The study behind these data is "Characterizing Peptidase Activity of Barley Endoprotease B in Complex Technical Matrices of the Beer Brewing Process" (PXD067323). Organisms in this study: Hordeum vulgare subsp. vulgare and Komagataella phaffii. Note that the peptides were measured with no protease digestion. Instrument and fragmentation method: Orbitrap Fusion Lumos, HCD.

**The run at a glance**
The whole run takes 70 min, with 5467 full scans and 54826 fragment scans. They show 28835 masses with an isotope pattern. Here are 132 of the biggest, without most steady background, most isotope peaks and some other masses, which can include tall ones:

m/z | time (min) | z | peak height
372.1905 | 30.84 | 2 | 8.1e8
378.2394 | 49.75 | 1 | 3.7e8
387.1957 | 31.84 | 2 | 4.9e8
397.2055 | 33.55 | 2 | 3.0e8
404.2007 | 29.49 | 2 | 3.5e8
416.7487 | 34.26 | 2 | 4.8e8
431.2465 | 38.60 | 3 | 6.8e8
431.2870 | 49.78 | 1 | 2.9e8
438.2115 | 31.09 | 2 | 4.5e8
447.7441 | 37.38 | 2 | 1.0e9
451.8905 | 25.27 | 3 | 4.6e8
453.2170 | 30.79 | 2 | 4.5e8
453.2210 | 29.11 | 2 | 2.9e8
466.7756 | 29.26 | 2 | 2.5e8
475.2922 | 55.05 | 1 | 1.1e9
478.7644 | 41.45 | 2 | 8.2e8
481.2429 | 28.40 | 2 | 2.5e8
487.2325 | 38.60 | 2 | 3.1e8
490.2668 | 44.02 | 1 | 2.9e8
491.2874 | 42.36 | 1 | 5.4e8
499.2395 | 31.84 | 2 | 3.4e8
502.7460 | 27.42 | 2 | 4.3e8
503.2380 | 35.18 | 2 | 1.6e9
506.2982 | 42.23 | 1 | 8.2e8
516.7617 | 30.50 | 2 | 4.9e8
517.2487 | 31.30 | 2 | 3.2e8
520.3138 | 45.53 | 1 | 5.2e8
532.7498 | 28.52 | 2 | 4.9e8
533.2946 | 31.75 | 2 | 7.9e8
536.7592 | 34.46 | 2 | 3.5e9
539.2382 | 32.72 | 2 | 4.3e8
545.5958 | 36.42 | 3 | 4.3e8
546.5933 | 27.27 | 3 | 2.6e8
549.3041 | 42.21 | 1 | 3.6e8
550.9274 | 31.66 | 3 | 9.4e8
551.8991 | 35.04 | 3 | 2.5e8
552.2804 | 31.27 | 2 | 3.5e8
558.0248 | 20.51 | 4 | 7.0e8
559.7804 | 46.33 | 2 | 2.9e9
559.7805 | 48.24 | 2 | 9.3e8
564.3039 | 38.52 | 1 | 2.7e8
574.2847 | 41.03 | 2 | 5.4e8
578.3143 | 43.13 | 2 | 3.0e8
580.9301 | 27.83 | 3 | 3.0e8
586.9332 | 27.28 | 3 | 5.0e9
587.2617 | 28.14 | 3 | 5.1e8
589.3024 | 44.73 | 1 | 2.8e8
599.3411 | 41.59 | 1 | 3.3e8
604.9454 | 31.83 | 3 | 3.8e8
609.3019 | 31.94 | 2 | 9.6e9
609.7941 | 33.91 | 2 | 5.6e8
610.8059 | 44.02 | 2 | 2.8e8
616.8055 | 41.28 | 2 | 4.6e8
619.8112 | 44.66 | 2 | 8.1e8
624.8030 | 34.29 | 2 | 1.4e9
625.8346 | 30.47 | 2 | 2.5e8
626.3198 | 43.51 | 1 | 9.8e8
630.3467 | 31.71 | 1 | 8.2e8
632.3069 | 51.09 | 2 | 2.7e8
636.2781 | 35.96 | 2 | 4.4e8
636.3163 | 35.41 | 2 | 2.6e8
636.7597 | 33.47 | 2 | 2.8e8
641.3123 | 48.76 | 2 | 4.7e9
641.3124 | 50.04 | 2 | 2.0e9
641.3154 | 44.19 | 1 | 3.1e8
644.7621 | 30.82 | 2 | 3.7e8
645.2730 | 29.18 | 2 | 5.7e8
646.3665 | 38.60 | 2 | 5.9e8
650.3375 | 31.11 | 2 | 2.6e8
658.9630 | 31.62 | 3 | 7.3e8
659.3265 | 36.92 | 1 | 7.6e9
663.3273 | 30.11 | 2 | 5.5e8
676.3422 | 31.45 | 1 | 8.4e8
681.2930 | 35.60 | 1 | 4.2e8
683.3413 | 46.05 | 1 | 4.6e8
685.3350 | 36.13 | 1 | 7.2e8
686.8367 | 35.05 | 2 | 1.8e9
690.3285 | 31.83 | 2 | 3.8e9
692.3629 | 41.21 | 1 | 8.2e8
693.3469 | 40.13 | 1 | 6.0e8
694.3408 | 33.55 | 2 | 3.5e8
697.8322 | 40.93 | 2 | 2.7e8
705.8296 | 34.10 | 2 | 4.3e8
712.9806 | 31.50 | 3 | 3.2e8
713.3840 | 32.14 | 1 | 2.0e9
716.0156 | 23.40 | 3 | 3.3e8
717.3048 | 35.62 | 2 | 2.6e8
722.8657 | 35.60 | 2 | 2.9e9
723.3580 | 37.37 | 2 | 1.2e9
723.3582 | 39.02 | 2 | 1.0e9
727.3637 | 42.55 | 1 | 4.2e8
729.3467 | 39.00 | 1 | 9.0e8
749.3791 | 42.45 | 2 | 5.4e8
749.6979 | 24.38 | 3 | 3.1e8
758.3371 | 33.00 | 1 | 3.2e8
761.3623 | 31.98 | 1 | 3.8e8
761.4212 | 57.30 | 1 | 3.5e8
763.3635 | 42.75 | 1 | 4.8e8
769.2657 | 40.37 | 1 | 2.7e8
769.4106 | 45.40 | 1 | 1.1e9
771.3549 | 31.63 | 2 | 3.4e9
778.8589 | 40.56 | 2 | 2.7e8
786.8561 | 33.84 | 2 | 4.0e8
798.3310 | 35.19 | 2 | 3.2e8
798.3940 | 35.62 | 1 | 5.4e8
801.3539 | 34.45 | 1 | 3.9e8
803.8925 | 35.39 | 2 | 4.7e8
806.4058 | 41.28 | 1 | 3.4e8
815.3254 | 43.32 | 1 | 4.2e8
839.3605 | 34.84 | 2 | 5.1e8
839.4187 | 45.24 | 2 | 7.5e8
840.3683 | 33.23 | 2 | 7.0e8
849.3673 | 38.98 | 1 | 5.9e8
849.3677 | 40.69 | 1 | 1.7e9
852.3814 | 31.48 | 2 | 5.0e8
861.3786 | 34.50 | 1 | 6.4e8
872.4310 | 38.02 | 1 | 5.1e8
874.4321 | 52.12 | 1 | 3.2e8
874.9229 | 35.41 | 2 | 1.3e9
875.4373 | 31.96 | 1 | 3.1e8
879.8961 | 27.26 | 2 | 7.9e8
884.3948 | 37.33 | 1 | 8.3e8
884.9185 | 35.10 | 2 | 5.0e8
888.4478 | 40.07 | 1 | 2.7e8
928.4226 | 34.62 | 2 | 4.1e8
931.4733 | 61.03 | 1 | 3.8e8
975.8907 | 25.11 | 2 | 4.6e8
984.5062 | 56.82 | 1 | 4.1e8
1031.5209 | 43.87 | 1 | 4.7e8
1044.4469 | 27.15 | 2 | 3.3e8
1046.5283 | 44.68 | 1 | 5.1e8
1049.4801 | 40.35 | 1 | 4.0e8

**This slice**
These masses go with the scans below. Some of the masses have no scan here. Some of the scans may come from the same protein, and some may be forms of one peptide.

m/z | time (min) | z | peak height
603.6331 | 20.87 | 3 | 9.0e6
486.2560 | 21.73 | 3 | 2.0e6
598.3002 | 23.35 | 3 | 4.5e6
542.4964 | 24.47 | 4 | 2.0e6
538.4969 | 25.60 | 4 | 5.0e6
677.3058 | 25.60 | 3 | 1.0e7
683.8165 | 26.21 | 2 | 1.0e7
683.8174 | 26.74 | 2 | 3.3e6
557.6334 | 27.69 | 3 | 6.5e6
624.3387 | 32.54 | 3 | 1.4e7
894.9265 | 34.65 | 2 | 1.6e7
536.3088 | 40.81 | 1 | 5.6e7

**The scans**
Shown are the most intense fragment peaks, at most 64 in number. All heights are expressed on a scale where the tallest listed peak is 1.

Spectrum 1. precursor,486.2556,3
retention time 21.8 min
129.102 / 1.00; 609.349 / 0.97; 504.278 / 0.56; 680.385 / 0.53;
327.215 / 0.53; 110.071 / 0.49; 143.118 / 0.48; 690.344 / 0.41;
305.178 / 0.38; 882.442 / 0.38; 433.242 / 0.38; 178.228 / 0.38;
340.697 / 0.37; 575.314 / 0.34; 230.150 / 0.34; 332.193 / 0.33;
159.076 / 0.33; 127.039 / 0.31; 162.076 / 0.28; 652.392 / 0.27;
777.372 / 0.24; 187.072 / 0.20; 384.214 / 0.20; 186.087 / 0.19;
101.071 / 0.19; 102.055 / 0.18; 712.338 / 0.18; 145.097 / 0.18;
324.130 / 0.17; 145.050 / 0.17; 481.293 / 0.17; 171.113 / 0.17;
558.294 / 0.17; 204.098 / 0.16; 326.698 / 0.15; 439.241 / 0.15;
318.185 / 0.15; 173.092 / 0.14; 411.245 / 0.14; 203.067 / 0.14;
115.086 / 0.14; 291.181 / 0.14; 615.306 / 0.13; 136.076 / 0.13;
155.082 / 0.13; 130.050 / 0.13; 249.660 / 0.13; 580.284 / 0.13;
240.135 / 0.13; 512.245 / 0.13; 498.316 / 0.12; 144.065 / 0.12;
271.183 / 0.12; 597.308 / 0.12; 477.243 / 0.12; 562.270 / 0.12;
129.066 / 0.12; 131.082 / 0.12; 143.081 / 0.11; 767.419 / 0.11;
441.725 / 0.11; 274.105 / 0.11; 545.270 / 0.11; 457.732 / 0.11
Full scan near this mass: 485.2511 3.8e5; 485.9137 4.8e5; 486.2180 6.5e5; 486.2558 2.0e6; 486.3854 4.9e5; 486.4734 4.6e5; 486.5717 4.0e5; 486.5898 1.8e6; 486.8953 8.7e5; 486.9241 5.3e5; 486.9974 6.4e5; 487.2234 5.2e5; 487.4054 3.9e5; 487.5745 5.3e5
Putative peptide: AVRPGQASDAATKQG (99%)
Interpreted peaks:
y2 +QG 204.098
y3 +K 332.193
y4 +T 433.242
y5 +A 504.278
y6 +A 575.314
y7 +D 690.344
y8 +S 777.372
b2 +AV 171.113
b3 +R 327.215
b5 +PG 481.293
b6 +Q 609.349
b6^2 305.178
b7 +A 680.385
b7^2 340.697
b8 +S 767.419
b8^2 384.214
b9 +D 882.442
b9^2 441.725
b10^2 +A 477.243
y2-H2O 186.087
y2-NH3 187.072
y6-NH3 558.294
a2 143.118
a7 652.392
int. AA-CO 115.086
int. AS-CO 131.082
int. AA 143.081
int. AT-CO 145.097
int. PG 155.082
int. AS 159.076
int. AT 173.092
int. SD 203.067
int. TK 230.150
int. ASD 274.105
int. RPGQ 439.241
imm(Q) 101.071

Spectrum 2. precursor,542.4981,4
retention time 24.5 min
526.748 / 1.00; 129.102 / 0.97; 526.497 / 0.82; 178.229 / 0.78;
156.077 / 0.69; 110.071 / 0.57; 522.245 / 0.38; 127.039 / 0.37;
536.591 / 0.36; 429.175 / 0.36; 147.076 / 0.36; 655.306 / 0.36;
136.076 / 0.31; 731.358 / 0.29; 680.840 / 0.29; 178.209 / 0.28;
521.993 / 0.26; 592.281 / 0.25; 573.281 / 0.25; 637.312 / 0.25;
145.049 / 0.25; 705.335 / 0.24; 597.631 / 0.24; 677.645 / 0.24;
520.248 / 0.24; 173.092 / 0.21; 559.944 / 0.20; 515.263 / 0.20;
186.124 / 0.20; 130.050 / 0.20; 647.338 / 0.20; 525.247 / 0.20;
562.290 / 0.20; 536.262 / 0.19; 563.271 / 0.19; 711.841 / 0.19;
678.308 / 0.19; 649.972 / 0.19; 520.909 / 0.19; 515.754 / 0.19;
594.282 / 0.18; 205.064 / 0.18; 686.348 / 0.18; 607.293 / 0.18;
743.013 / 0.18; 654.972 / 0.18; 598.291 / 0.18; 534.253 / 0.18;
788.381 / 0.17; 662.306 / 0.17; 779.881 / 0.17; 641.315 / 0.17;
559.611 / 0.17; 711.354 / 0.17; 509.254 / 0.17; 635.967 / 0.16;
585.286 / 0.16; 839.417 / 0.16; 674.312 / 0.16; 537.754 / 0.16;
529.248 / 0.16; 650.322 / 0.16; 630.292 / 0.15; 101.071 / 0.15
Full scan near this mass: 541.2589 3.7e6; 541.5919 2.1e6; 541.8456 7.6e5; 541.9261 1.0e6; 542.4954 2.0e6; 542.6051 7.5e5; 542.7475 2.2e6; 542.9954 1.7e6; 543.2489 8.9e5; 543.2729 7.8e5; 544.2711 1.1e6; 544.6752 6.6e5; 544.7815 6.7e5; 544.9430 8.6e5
Putative peptide: M[Oxidation]GGDNTNTSKDTTTGKITGDH (99%)
Interpreted peaks:
y1 +H 156.077
y4 +TGD 429.175
y10^2 515.754
y11^2 +D 573.281
y12^2 +K 637.312
y13^2 +S 680.840
y14^2 +T 731.358
y15^2 +N 788.381
y16^3 +T 559.611
y17^3 +N 597.631
y18^3 +D 635.967
y19^3 +G 654.972
b2 +M[Oxidation]G 205.064
y15-NH3^2 779.881
parent-CH4SO^4 526.497
imm(H) 110.071
parent-CH4SO^4 13C 526.748
y16^3 13C 559.944
y19^3 13C 655.306

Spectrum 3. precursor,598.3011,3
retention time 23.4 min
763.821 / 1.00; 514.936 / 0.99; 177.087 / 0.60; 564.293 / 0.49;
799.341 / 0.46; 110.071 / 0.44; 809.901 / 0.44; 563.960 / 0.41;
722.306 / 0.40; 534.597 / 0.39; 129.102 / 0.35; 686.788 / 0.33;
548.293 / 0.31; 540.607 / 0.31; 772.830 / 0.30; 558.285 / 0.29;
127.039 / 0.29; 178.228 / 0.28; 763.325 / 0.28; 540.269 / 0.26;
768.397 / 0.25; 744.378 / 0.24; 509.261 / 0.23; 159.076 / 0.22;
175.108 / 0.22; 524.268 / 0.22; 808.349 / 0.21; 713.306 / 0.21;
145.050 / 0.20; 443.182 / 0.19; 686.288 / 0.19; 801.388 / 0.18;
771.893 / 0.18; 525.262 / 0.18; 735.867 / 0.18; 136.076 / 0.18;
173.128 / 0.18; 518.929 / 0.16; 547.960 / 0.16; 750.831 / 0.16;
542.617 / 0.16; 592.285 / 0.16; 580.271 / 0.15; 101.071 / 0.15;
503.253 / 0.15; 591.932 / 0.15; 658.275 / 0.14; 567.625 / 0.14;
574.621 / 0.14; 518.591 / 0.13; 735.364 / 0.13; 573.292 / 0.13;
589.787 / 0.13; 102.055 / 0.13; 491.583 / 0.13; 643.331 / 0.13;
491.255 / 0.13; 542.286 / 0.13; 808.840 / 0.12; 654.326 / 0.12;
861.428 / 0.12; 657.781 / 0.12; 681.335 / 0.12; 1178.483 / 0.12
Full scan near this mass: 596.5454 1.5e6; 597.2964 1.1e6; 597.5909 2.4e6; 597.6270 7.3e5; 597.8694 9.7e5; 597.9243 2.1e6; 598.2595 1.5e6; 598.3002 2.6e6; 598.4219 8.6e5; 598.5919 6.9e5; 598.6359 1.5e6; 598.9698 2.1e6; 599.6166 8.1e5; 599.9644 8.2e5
Putative peptide: AGETKARTEEKTGQMVG (90%)
Interpreted peaks:
y2 +VG 175.108
y14^2 768.397
y16^2 +GE 861.428
y16^3 574.621
b6 558.285
b14^2 744.378
b15^2 +M 809.901
b14-H2O^2 735.364
b14-NH3^2 735.867
b15-NH3^2 801.388
a2 101.071
imm(E) 102.055

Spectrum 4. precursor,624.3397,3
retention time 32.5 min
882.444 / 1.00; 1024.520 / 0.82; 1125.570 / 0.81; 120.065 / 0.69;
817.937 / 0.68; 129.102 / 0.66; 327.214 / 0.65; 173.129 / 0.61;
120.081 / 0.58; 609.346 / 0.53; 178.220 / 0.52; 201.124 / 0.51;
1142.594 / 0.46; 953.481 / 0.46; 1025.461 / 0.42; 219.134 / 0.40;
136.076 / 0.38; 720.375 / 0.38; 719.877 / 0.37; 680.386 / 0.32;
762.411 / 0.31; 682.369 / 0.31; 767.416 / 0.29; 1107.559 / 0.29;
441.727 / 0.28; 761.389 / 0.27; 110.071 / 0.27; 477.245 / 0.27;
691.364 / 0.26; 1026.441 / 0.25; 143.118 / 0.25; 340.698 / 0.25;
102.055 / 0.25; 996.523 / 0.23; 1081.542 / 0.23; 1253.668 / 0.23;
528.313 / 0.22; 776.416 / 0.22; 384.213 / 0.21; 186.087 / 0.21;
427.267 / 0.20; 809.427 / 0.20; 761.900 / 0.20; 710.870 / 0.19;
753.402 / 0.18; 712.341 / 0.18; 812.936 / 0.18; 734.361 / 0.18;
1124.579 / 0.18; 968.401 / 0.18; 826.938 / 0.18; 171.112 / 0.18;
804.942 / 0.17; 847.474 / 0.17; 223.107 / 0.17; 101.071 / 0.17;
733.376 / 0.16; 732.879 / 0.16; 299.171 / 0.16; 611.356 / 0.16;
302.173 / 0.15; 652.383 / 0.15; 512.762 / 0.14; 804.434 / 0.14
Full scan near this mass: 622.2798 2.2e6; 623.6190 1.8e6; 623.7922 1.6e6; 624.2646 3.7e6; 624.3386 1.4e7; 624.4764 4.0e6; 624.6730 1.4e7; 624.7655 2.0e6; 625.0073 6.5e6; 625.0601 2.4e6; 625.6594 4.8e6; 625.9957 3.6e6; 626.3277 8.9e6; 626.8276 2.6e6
Against scan 1, this peptide measures about 414.25 Da heavier. Recurring here: scan 1's b6, b7, b7^2, b8, b8^2, b9, b9^2 and b10^2.
Putative peptide: AVRPGQASDAATKQGITVT (99%)
Interpreted peaks:
y1 +T 120.065
y2 +V 219.134
b2 +AV 171.112
b3 +R 327.214
b6 +PGQ 609.346
b7 +A 680.386
b7^2 340.698
b8 +S 767.416
b8^2 384.213
b9 +D 882.444
b9^2 441.727
b10 +A 953.481
b10^2 477.245
b11 +A 1024.520
b11^2 512.762
b12 +T 1125.570
b13 +K 1253.668
b14^2 +Q 691.364
b15^2 +G 719.877
b16^2 +I 776.416
b17^2 +T 826.938
y1-H2O 102.055
y2-H2O 201.124
y3-H2O 302.173
b12-H2O 1107.559
b15-H2O^2 710.870
b17-H2O^2 817.937
a2 143.118
a11 996.523
int. GQ 186.087
int. QGI 299.171
int. KQGI 427.267
imm(Q) 101.071
b15^2 13C 720.375

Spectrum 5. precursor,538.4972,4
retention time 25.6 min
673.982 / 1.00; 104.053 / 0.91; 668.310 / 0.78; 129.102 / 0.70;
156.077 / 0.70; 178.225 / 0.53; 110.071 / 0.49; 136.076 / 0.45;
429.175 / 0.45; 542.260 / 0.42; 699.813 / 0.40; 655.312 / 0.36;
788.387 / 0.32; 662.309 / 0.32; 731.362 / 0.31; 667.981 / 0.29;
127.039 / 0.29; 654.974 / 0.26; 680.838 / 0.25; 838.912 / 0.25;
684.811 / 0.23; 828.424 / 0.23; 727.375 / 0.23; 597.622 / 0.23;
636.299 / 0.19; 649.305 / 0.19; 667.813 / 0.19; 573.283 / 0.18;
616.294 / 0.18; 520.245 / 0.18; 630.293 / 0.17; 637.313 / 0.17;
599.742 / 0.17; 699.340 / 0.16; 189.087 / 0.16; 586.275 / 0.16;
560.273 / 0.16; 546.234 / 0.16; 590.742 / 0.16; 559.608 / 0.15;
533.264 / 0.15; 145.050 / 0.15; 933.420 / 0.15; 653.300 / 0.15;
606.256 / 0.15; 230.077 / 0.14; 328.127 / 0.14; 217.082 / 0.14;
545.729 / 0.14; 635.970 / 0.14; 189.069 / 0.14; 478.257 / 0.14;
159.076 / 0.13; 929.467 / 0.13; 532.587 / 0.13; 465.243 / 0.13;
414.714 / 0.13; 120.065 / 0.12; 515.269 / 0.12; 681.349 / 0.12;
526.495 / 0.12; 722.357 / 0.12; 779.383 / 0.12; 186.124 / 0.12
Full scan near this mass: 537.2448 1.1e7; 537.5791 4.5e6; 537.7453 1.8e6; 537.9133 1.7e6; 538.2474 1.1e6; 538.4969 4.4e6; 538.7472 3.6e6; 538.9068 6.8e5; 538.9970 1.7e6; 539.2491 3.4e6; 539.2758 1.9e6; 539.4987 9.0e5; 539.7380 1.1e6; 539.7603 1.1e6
Relative to scan 2, the neutral mass is about 16.00 Da lighter. The peaks in common include scan 2's y12^2, y13^2, y14^2, y15^2, y16^3, y17^3, y18^3 and y19^3.
Putative peptide: MGGDNTNTSKDTTTGKITGDH (99%)
Interpreted peaks:
y1 +H 156.077
y3 +GD 328.127
y4 +T 429.175
y5 +I 542.260
y7 +GK 727.375
y8 +T 828.424
y8^2 414.714
y9 +T 929.467
y9^2 465.243
y11^2 +DT 573.283
y12^2 +K 637.313
y13^2 +S 680.838
y14^2 +T 731.362
y15^2 +N 788.387
y16^2 +T 838.912
y16^3 559.608
y17^3 +N 597.622
y18^3 +D 635.970
y19^3 +G 654.974
y20^3 +G 673.982
b2 +MG 189.069
y14-H2O^2 722.357
y15-H2O^2 779.383
int. TG 159.076
int. GK 186.124
int. TS 189.087
int. DT 217.082
int. DN 230.077
imm(M) 104.053
imm(H) 110.071
y19^3 13C 655.312

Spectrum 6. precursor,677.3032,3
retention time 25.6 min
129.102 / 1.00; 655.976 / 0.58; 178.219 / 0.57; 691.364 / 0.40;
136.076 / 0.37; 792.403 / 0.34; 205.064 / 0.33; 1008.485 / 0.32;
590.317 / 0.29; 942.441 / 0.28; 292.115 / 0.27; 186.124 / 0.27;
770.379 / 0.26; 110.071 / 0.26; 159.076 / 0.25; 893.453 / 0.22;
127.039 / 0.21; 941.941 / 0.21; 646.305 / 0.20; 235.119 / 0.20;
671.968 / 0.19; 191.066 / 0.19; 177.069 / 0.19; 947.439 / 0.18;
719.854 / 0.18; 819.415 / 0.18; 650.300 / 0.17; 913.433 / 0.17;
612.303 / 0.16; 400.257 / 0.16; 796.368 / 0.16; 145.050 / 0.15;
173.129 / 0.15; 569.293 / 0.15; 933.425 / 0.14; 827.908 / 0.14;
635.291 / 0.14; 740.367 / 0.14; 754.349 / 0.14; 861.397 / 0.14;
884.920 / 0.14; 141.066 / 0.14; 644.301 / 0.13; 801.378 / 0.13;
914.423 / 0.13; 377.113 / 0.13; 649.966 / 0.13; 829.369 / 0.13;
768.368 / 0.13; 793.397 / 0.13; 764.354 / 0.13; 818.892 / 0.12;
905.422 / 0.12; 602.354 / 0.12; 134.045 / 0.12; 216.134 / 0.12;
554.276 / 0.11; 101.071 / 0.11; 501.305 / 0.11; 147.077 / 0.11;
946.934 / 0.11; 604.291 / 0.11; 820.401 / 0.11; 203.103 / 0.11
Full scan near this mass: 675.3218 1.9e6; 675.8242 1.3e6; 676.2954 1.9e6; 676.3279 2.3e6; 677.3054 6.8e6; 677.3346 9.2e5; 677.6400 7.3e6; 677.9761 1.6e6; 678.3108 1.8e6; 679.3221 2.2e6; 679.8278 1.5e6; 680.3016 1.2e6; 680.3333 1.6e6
Against scan 2, this peptide measures about 137.08 Da lighter. Recurring here: that scan's b2. Shifted by that mass, divided by the ion's charge: that scan's y13^2 to 612.303 (y12^2 here), y15^2 to 719.854 (y14^2 here).
Putative peptide: M[Oxidation]GGDNTNTSKDTTTGKITGD (99%)
Interpreted peaks:
y1 +D 134.045
y2 +G 191.066
y3 +T 292.115
y6 +GKI 590.317
y7 +T 691.364
y8 +T 792.403
y9 +T 893.453
y10 +D 1008.485
y12^2 +SK 612.303
y14^2 +NT 719.854
y15^2 +T 770.379
y17^2 +DN 884.920
y18^2 +G 913.433
y19^2 +G 941.941
b2 +M[Oxidation]G 205.064
b4 +GD 377.113
y16-NH3^2 818.892
y19-NH3^2 933.425
b2-CH4SO 141.066
b17-NH3^2 861.397
a2 177.069
parent-CH4SO^3 655.976
int. TGKI 400.257
y19^2 13C 942.441

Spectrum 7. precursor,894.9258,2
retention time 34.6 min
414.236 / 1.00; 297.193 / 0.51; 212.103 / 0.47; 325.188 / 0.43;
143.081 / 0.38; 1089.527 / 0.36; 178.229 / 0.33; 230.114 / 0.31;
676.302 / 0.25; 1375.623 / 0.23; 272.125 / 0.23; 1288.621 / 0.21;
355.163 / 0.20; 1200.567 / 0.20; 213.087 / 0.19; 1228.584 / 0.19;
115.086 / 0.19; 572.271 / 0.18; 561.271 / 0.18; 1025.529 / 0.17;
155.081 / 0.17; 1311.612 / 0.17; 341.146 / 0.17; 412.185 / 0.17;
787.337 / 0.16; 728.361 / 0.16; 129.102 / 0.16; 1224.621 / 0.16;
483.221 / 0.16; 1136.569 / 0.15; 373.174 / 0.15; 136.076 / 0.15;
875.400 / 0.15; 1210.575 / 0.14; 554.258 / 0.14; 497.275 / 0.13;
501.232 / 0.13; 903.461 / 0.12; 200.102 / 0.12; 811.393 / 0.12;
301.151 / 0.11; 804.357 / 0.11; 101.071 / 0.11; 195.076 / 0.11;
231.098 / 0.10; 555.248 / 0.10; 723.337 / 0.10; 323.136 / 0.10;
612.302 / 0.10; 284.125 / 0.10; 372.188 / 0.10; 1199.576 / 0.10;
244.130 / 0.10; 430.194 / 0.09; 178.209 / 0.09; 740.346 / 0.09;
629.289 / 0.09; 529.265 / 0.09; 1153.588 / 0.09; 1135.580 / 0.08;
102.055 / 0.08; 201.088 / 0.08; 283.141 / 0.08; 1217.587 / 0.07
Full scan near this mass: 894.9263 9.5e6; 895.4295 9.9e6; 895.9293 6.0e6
Putative peptide: AAETQAQGEDKVM[Oxidation]PGGLA (99%)
Interpreted peaks:
y5 414.236
y6 +M[Oxidation] 561.271
y9 +DKV 903.461
y11 +GE 1089.527
y12 +Q 1217.587
y13 +A 1288.621
b2 +AA 143.081
b3 +E 272.125
b4 +T 373.174
b5 +Q 501.232
b6 +A 572.271
b12 1228.584
b13 +M[Oxidation] 1375.623
y6-CH4SO 497.275
y11-CH4SO 1025.529
y12-CH4SO 1153.588
y12-H2O 1199.576
y12-NH3 1200.567
y13-CH4SO 1224.621
b4-H2O 355.163
b5-H2O 483.221
b6-H2O 554.258
b6-NH3 555.248
b12-H2O 1210.575
b13-CH4SO 1311.612
a2 115.086
a3 244.130
int. PG 155.081
int. QA 200.102
int. AE 201.088
int. PGG 212.103
int. ET-H2O 213.087
int. TQ 230.114
int. ET 231.098
int. TQA-H2O 283.141
int. TQA 301.151
int. PGGL 325.188
int. AETQ 430.194
imm(Q) 101.071
imm(E) 102.055

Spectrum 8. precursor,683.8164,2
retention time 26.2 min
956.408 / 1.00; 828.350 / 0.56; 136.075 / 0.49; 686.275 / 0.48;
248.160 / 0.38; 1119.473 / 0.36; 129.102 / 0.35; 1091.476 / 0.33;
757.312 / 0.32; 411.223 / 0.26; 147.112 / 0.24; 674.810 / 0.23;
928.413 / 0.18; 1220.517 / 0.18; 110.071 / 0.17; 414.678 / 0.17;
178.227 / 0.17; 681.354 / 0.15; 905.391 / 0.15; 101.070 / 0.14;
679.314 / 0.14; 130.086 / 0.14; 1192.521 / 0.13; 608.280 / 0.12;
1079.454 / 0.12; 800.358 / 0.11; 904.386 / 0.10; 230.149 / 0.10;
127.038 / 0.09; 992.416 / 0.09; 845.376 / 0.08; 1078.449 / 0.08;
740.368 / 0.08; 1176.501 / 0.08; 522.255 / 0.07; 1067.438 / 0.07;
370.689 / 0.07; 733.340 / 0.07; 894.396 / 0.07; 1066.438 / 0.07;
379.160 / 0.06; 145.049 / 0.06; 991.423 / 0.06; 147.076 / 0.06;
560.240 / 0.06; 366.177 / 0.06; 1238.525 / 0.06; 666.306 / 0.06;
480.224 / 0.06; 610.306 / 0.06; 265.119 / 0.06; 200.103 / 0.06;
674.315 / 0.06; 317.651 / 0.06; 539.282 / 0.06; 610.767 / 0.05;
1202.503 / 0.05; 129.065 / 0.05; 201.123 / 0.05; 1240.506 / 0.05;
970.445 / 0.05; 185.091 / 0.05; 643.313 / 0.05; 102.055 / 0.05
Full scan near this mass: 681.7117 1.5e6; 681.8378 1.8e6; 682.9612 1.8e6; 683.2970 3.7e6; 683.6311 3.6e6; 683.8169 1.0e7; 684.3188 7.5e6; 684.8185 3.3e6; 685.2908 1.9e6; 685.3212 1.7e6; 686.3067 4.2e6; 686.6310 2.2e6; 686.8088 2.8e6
Putative peptide: [Gln->pyro-Glu]-QERSSDAAQYTK (99%)
Interpreted peaks:
y1 +K 147.112
y2 +T 248.160
y3 +Y 411.223
y4 +Q 539.282
y6 +AA 681.354
y9 +SSD 970.445
b6 686.275
b7 +A 757.312
b7^2 379.160
b8 +A 828.350
b8^2 414.678
b9 +Q 956.408
b10 +Y 1119.473
b10^2 560.240
b11 +T 1220.517
b11^2 610.767
y1-H2O 129.102
y1-NH3 130.086
y2-H2O 230.149
y4-NH3 522.255
b11-H2O 1202.503
a8 800.358
a9 928.413
a10 1091.476
a11 1192.521
parent-H2O^2 674.810
int. AQ 200.103
int. YT 265.119
imm(Q) 101.070
imm(E) 102.055
imm(Y) 136.075

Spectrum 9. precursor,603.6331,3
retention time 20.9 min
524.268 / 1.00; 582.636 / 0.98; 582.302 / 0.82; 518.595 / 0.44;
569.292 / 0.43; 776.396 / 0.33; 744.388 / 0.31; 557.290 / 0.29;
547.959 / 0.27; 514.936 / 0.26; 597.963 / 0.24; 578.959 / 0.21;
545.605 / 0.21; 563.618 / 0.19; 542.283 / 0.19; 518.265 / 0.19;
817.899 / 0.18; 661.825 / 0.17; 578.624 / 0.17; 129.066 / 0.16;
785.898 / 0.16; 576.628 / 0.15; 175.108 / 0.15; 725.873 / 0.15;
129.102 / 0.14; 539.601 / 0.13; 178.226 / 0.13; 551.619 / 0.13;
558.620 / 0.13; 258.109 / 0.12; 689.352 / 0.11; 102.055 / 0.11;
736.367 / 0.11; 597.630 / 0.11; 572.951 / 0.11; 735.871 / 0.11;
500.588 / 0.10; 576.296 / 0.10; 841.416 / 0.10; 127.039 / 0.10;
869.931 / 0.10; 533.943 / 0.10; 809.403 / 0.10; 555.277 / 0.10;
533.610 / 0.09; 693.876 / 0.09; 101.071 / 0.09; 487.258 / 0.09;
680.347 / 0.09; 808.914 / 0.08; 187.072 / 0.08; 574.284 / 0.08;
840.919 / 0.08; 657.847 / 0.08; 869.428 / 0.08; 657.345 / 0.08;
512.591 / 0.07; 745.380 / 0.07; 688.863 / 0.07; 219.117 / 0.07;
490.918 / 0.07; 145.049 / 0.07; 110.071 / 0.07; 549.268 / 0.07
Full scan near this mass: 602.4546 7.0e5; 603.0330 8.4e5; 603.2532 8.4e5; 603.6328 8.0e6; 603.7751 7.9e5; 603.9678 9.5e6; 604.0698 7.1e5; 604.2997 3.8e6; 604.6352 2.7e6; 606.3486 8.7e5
Compared with scan 3, this peptide measures about 16.00 Da heavier. Shared peaks include scan 3's b14^2 and y2. Shifted by that mass, divided by the ion's charge: that scan's b15^2 to 817.899, y14^2 to 776.396, y16^2 to 869.428.
Putative peptide: AGETKARTEEKTGQM[Oxidation]VG (99%)
Interpreted peaks:
y2 +VG 175.108
y7 736.367
y12^2 661.825
y13^2 +K 725.873
y14^2 +T 776.396
y15^2 +E 840.919
y16^2 +G 869.428
b2 +AG 129.066
b3 +E 258.109
b5 +TK 487.258
b13^2 680.347
b14^2 +Q 744.388
b15^2 +M[Oxidation] 817.899
y13-CH4SO^2 693.876
y15-CH4SO^2 808.914
b14-NH3^2 735.871
a2 101.071
parent-CH4SO^3 582.302
parent-H2O^3 597.630
parent-NH3^3 597.963
imm(E) 102.055
parent-CH4SO^3 13C 582.636
y15^2 13C 841.416
y16^2 13C 869.931

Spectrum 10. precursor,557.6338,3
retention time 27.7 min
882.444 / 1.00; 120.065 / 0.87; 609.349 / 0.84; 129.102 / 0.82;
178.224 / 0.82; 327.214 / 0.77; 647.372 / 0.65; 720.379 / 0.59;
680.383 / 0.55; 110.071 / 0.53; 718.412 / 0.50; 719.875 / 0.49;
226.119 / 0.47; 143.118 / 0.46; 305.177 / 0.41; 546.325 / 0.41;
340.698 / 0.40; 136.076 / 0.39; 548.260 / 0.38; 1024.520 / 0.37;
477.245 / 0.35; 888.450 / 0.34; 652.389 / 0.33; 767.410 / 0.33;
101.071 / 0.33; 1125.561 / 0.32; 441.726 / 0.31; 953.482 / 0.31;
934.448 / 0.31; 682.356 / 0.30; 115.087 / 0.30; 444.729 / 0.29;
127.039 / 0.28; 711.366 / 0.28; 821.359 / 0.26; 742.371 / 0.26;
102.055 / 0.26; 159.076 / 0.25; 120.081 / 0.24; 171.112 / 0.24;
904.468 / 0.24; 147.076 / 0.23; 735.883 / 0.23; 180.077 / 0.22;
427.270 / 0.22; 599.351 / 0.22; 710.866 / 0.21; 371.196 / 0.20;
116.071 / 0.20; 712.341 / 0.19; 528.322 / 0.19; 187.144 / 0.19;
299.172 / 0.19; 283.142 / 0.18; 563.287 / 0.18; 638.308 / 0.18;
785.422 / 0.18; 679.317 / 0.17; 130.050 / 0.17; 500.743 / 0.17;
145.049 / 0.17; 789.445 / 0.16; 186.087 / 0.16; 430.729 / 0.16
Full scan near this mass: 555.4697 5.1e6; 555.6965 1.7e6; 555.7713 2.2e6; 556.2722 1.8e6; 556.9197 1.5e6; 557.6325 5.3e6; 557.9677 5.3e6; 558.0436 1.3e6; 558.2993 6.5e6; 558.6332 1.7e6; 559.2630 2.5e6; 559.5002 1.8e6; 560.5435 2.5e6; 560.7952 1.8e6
Compared with scan 4, this peptide measures about 200.12 Da lighter. Recurring here: that scan's b9, b9^2, b10, b10^2, b11, b12, b15^2 and y1.
Putative peptide: AVRPGQASDAATKQGIT (99%)
Interpreted peaks:
y1 +T 120.065
y5 546.325
y6 +T 647.372
y7 +A 718.412
y8 +A 789.445
y9 +D 904.468
b2 +AV 171.112
b3 +R 327.214
b6 +PGQ 609.349
b6^2 305.177
b7 +A 680.383
b7^2 340.698
b8 +S 767.410
b9 +D 882.444
b9^2 441.726
b10 +A 953.482
b10^2 477.245
b11 +A 1024.520
b12 +T 1125.561
b12^2 563.287
b15^2 +KQG 719.875
y1-H2O 102.055
y15-NH3^2 742.371
b14-H2O^2 682.356
b15-H2O^2 710.866
b15-NH3^2 711.366
a2 143.118
a7 652.389
int. AS 159.076
int. GQ 186.087
int. PGQ 283.142
int. QGI 299.172
int. KQGI 427.270
imm(Q) 101.071
b15^2 13C 720.379

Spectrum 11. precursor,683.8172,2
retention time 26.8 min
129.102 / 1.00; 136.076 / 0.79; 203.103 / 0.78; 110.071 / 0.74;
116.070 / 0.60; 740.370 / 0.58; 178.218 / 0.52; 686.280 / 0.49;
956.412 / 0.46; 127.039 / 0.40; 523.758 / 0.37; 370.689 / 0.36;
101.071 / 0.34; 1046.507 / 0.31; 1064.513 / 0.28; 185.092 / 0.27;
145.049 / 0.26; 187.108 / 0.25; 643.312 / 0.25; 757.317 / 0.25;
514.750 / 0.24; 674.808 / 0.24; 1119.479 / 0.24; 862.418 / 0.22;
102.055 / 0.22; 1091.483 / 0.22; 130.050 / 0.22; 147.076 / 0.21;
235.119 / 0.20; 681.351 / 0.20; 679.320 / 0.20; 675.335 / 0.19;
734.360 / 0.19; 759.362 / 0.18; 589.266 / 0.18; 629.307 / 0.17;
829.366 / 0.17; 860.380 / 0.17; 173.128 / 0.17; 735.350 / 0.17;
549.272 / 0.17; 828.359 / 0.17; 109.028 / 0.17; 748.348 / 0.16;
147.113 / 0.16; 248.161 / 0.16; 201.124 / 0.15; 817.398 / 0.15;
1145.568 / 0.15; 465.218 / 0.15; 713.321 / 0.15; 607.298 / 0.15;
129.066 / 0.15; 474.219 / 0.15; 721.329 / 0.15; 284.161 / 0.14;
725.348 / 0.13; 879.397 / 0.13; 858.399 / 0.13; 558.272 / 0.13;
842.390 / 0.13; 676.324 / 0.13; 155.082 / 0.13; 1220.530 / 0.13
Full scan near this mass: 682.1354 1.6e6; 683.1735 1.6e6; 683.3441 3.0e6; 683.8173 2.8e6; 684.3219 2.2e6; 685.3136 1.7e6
The same precursor as scan 8. Shared peaks include that scan's b7, b8, b9, b10, b11, y1, y2 and y6.
Putative peptide: [Gln->pyro-Glu]-QERSSDAAQYTK (99%)
Interpreted peaks:
y1 +K 147.113
y2 +T 248.161
y6 681.351
b6 686.280
b7 +A 757.317
b8 +A 828.359
b9 +Q 956.412
b10 +Y 1119.479
b11 +T 1220.530
y1-H2O 129.102
a10 1091.483
parent-H2O^2 674.808
imm(Q) 101.071
imm(E) 102.055
imm(Y) 136.076
b8 13C 829.366

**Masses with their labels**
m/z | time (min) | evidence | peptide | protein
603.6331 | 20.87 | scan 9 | AGETKARTEEKTGQM[Oxidation]VG | Predicted protein (F2DW12)
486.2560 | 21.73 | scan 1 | AVRPGQASDAATKQG | Predicted protein (F2DNE8)
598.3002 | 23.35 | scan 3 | AGETKARTEEKTGQMVG | Predicted protein (F2DW12)
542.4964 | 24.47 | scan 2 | M[Oxidation]GGDNTNTSKDTTTGKITGDH | Predicted protein (F2DW12)
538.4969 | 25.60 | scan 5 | MGGDNTNTSKDTTTGKITGDH | Predicted protein (F2DW12)
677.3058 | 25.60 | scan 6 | M[Oxidation]GGDNTNTSKDTTTGKITGD | Predicted protein (F2DW12)
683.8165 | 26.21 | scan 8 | [Gln->pyro-Glu]-QERSSDAAQYTK | Predicted protein (F2DW12)
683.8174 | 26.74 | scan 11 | [Gln->pyro-Glu]-QERSSDAAQYTK | Predicted protein (F2DW12)
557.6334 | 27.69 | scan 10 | AVRPGQASDAATKQGIT | Predicted protein (F2DNE8)
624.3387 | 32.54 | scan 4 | AVRPGQASDAATKQGITVT | Predicted protein (F2DNE8)
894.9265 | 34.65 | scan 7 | AAETQAQGEDKVM[Oxidation]PGGLA | Predicted protein (F2DNE8)
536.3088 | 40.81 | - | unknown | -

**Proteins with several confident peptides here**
- Scans 1, 4, 7 and 10: 4 peptides of Predicted protein (LOC123411107, F2DNE8, Hordeum vulgare). These scans cover residues 85-103 and 174-191 of its 274 residues.
- Scans 2, 3, 5, 6, 8, 9 and 11: 4 peptides of Predicted protein (LOC123417063, F2DW12, Hordeum vulgare). These scans cover residues 12-28, 126-137 and 175-195 of its 195 residues.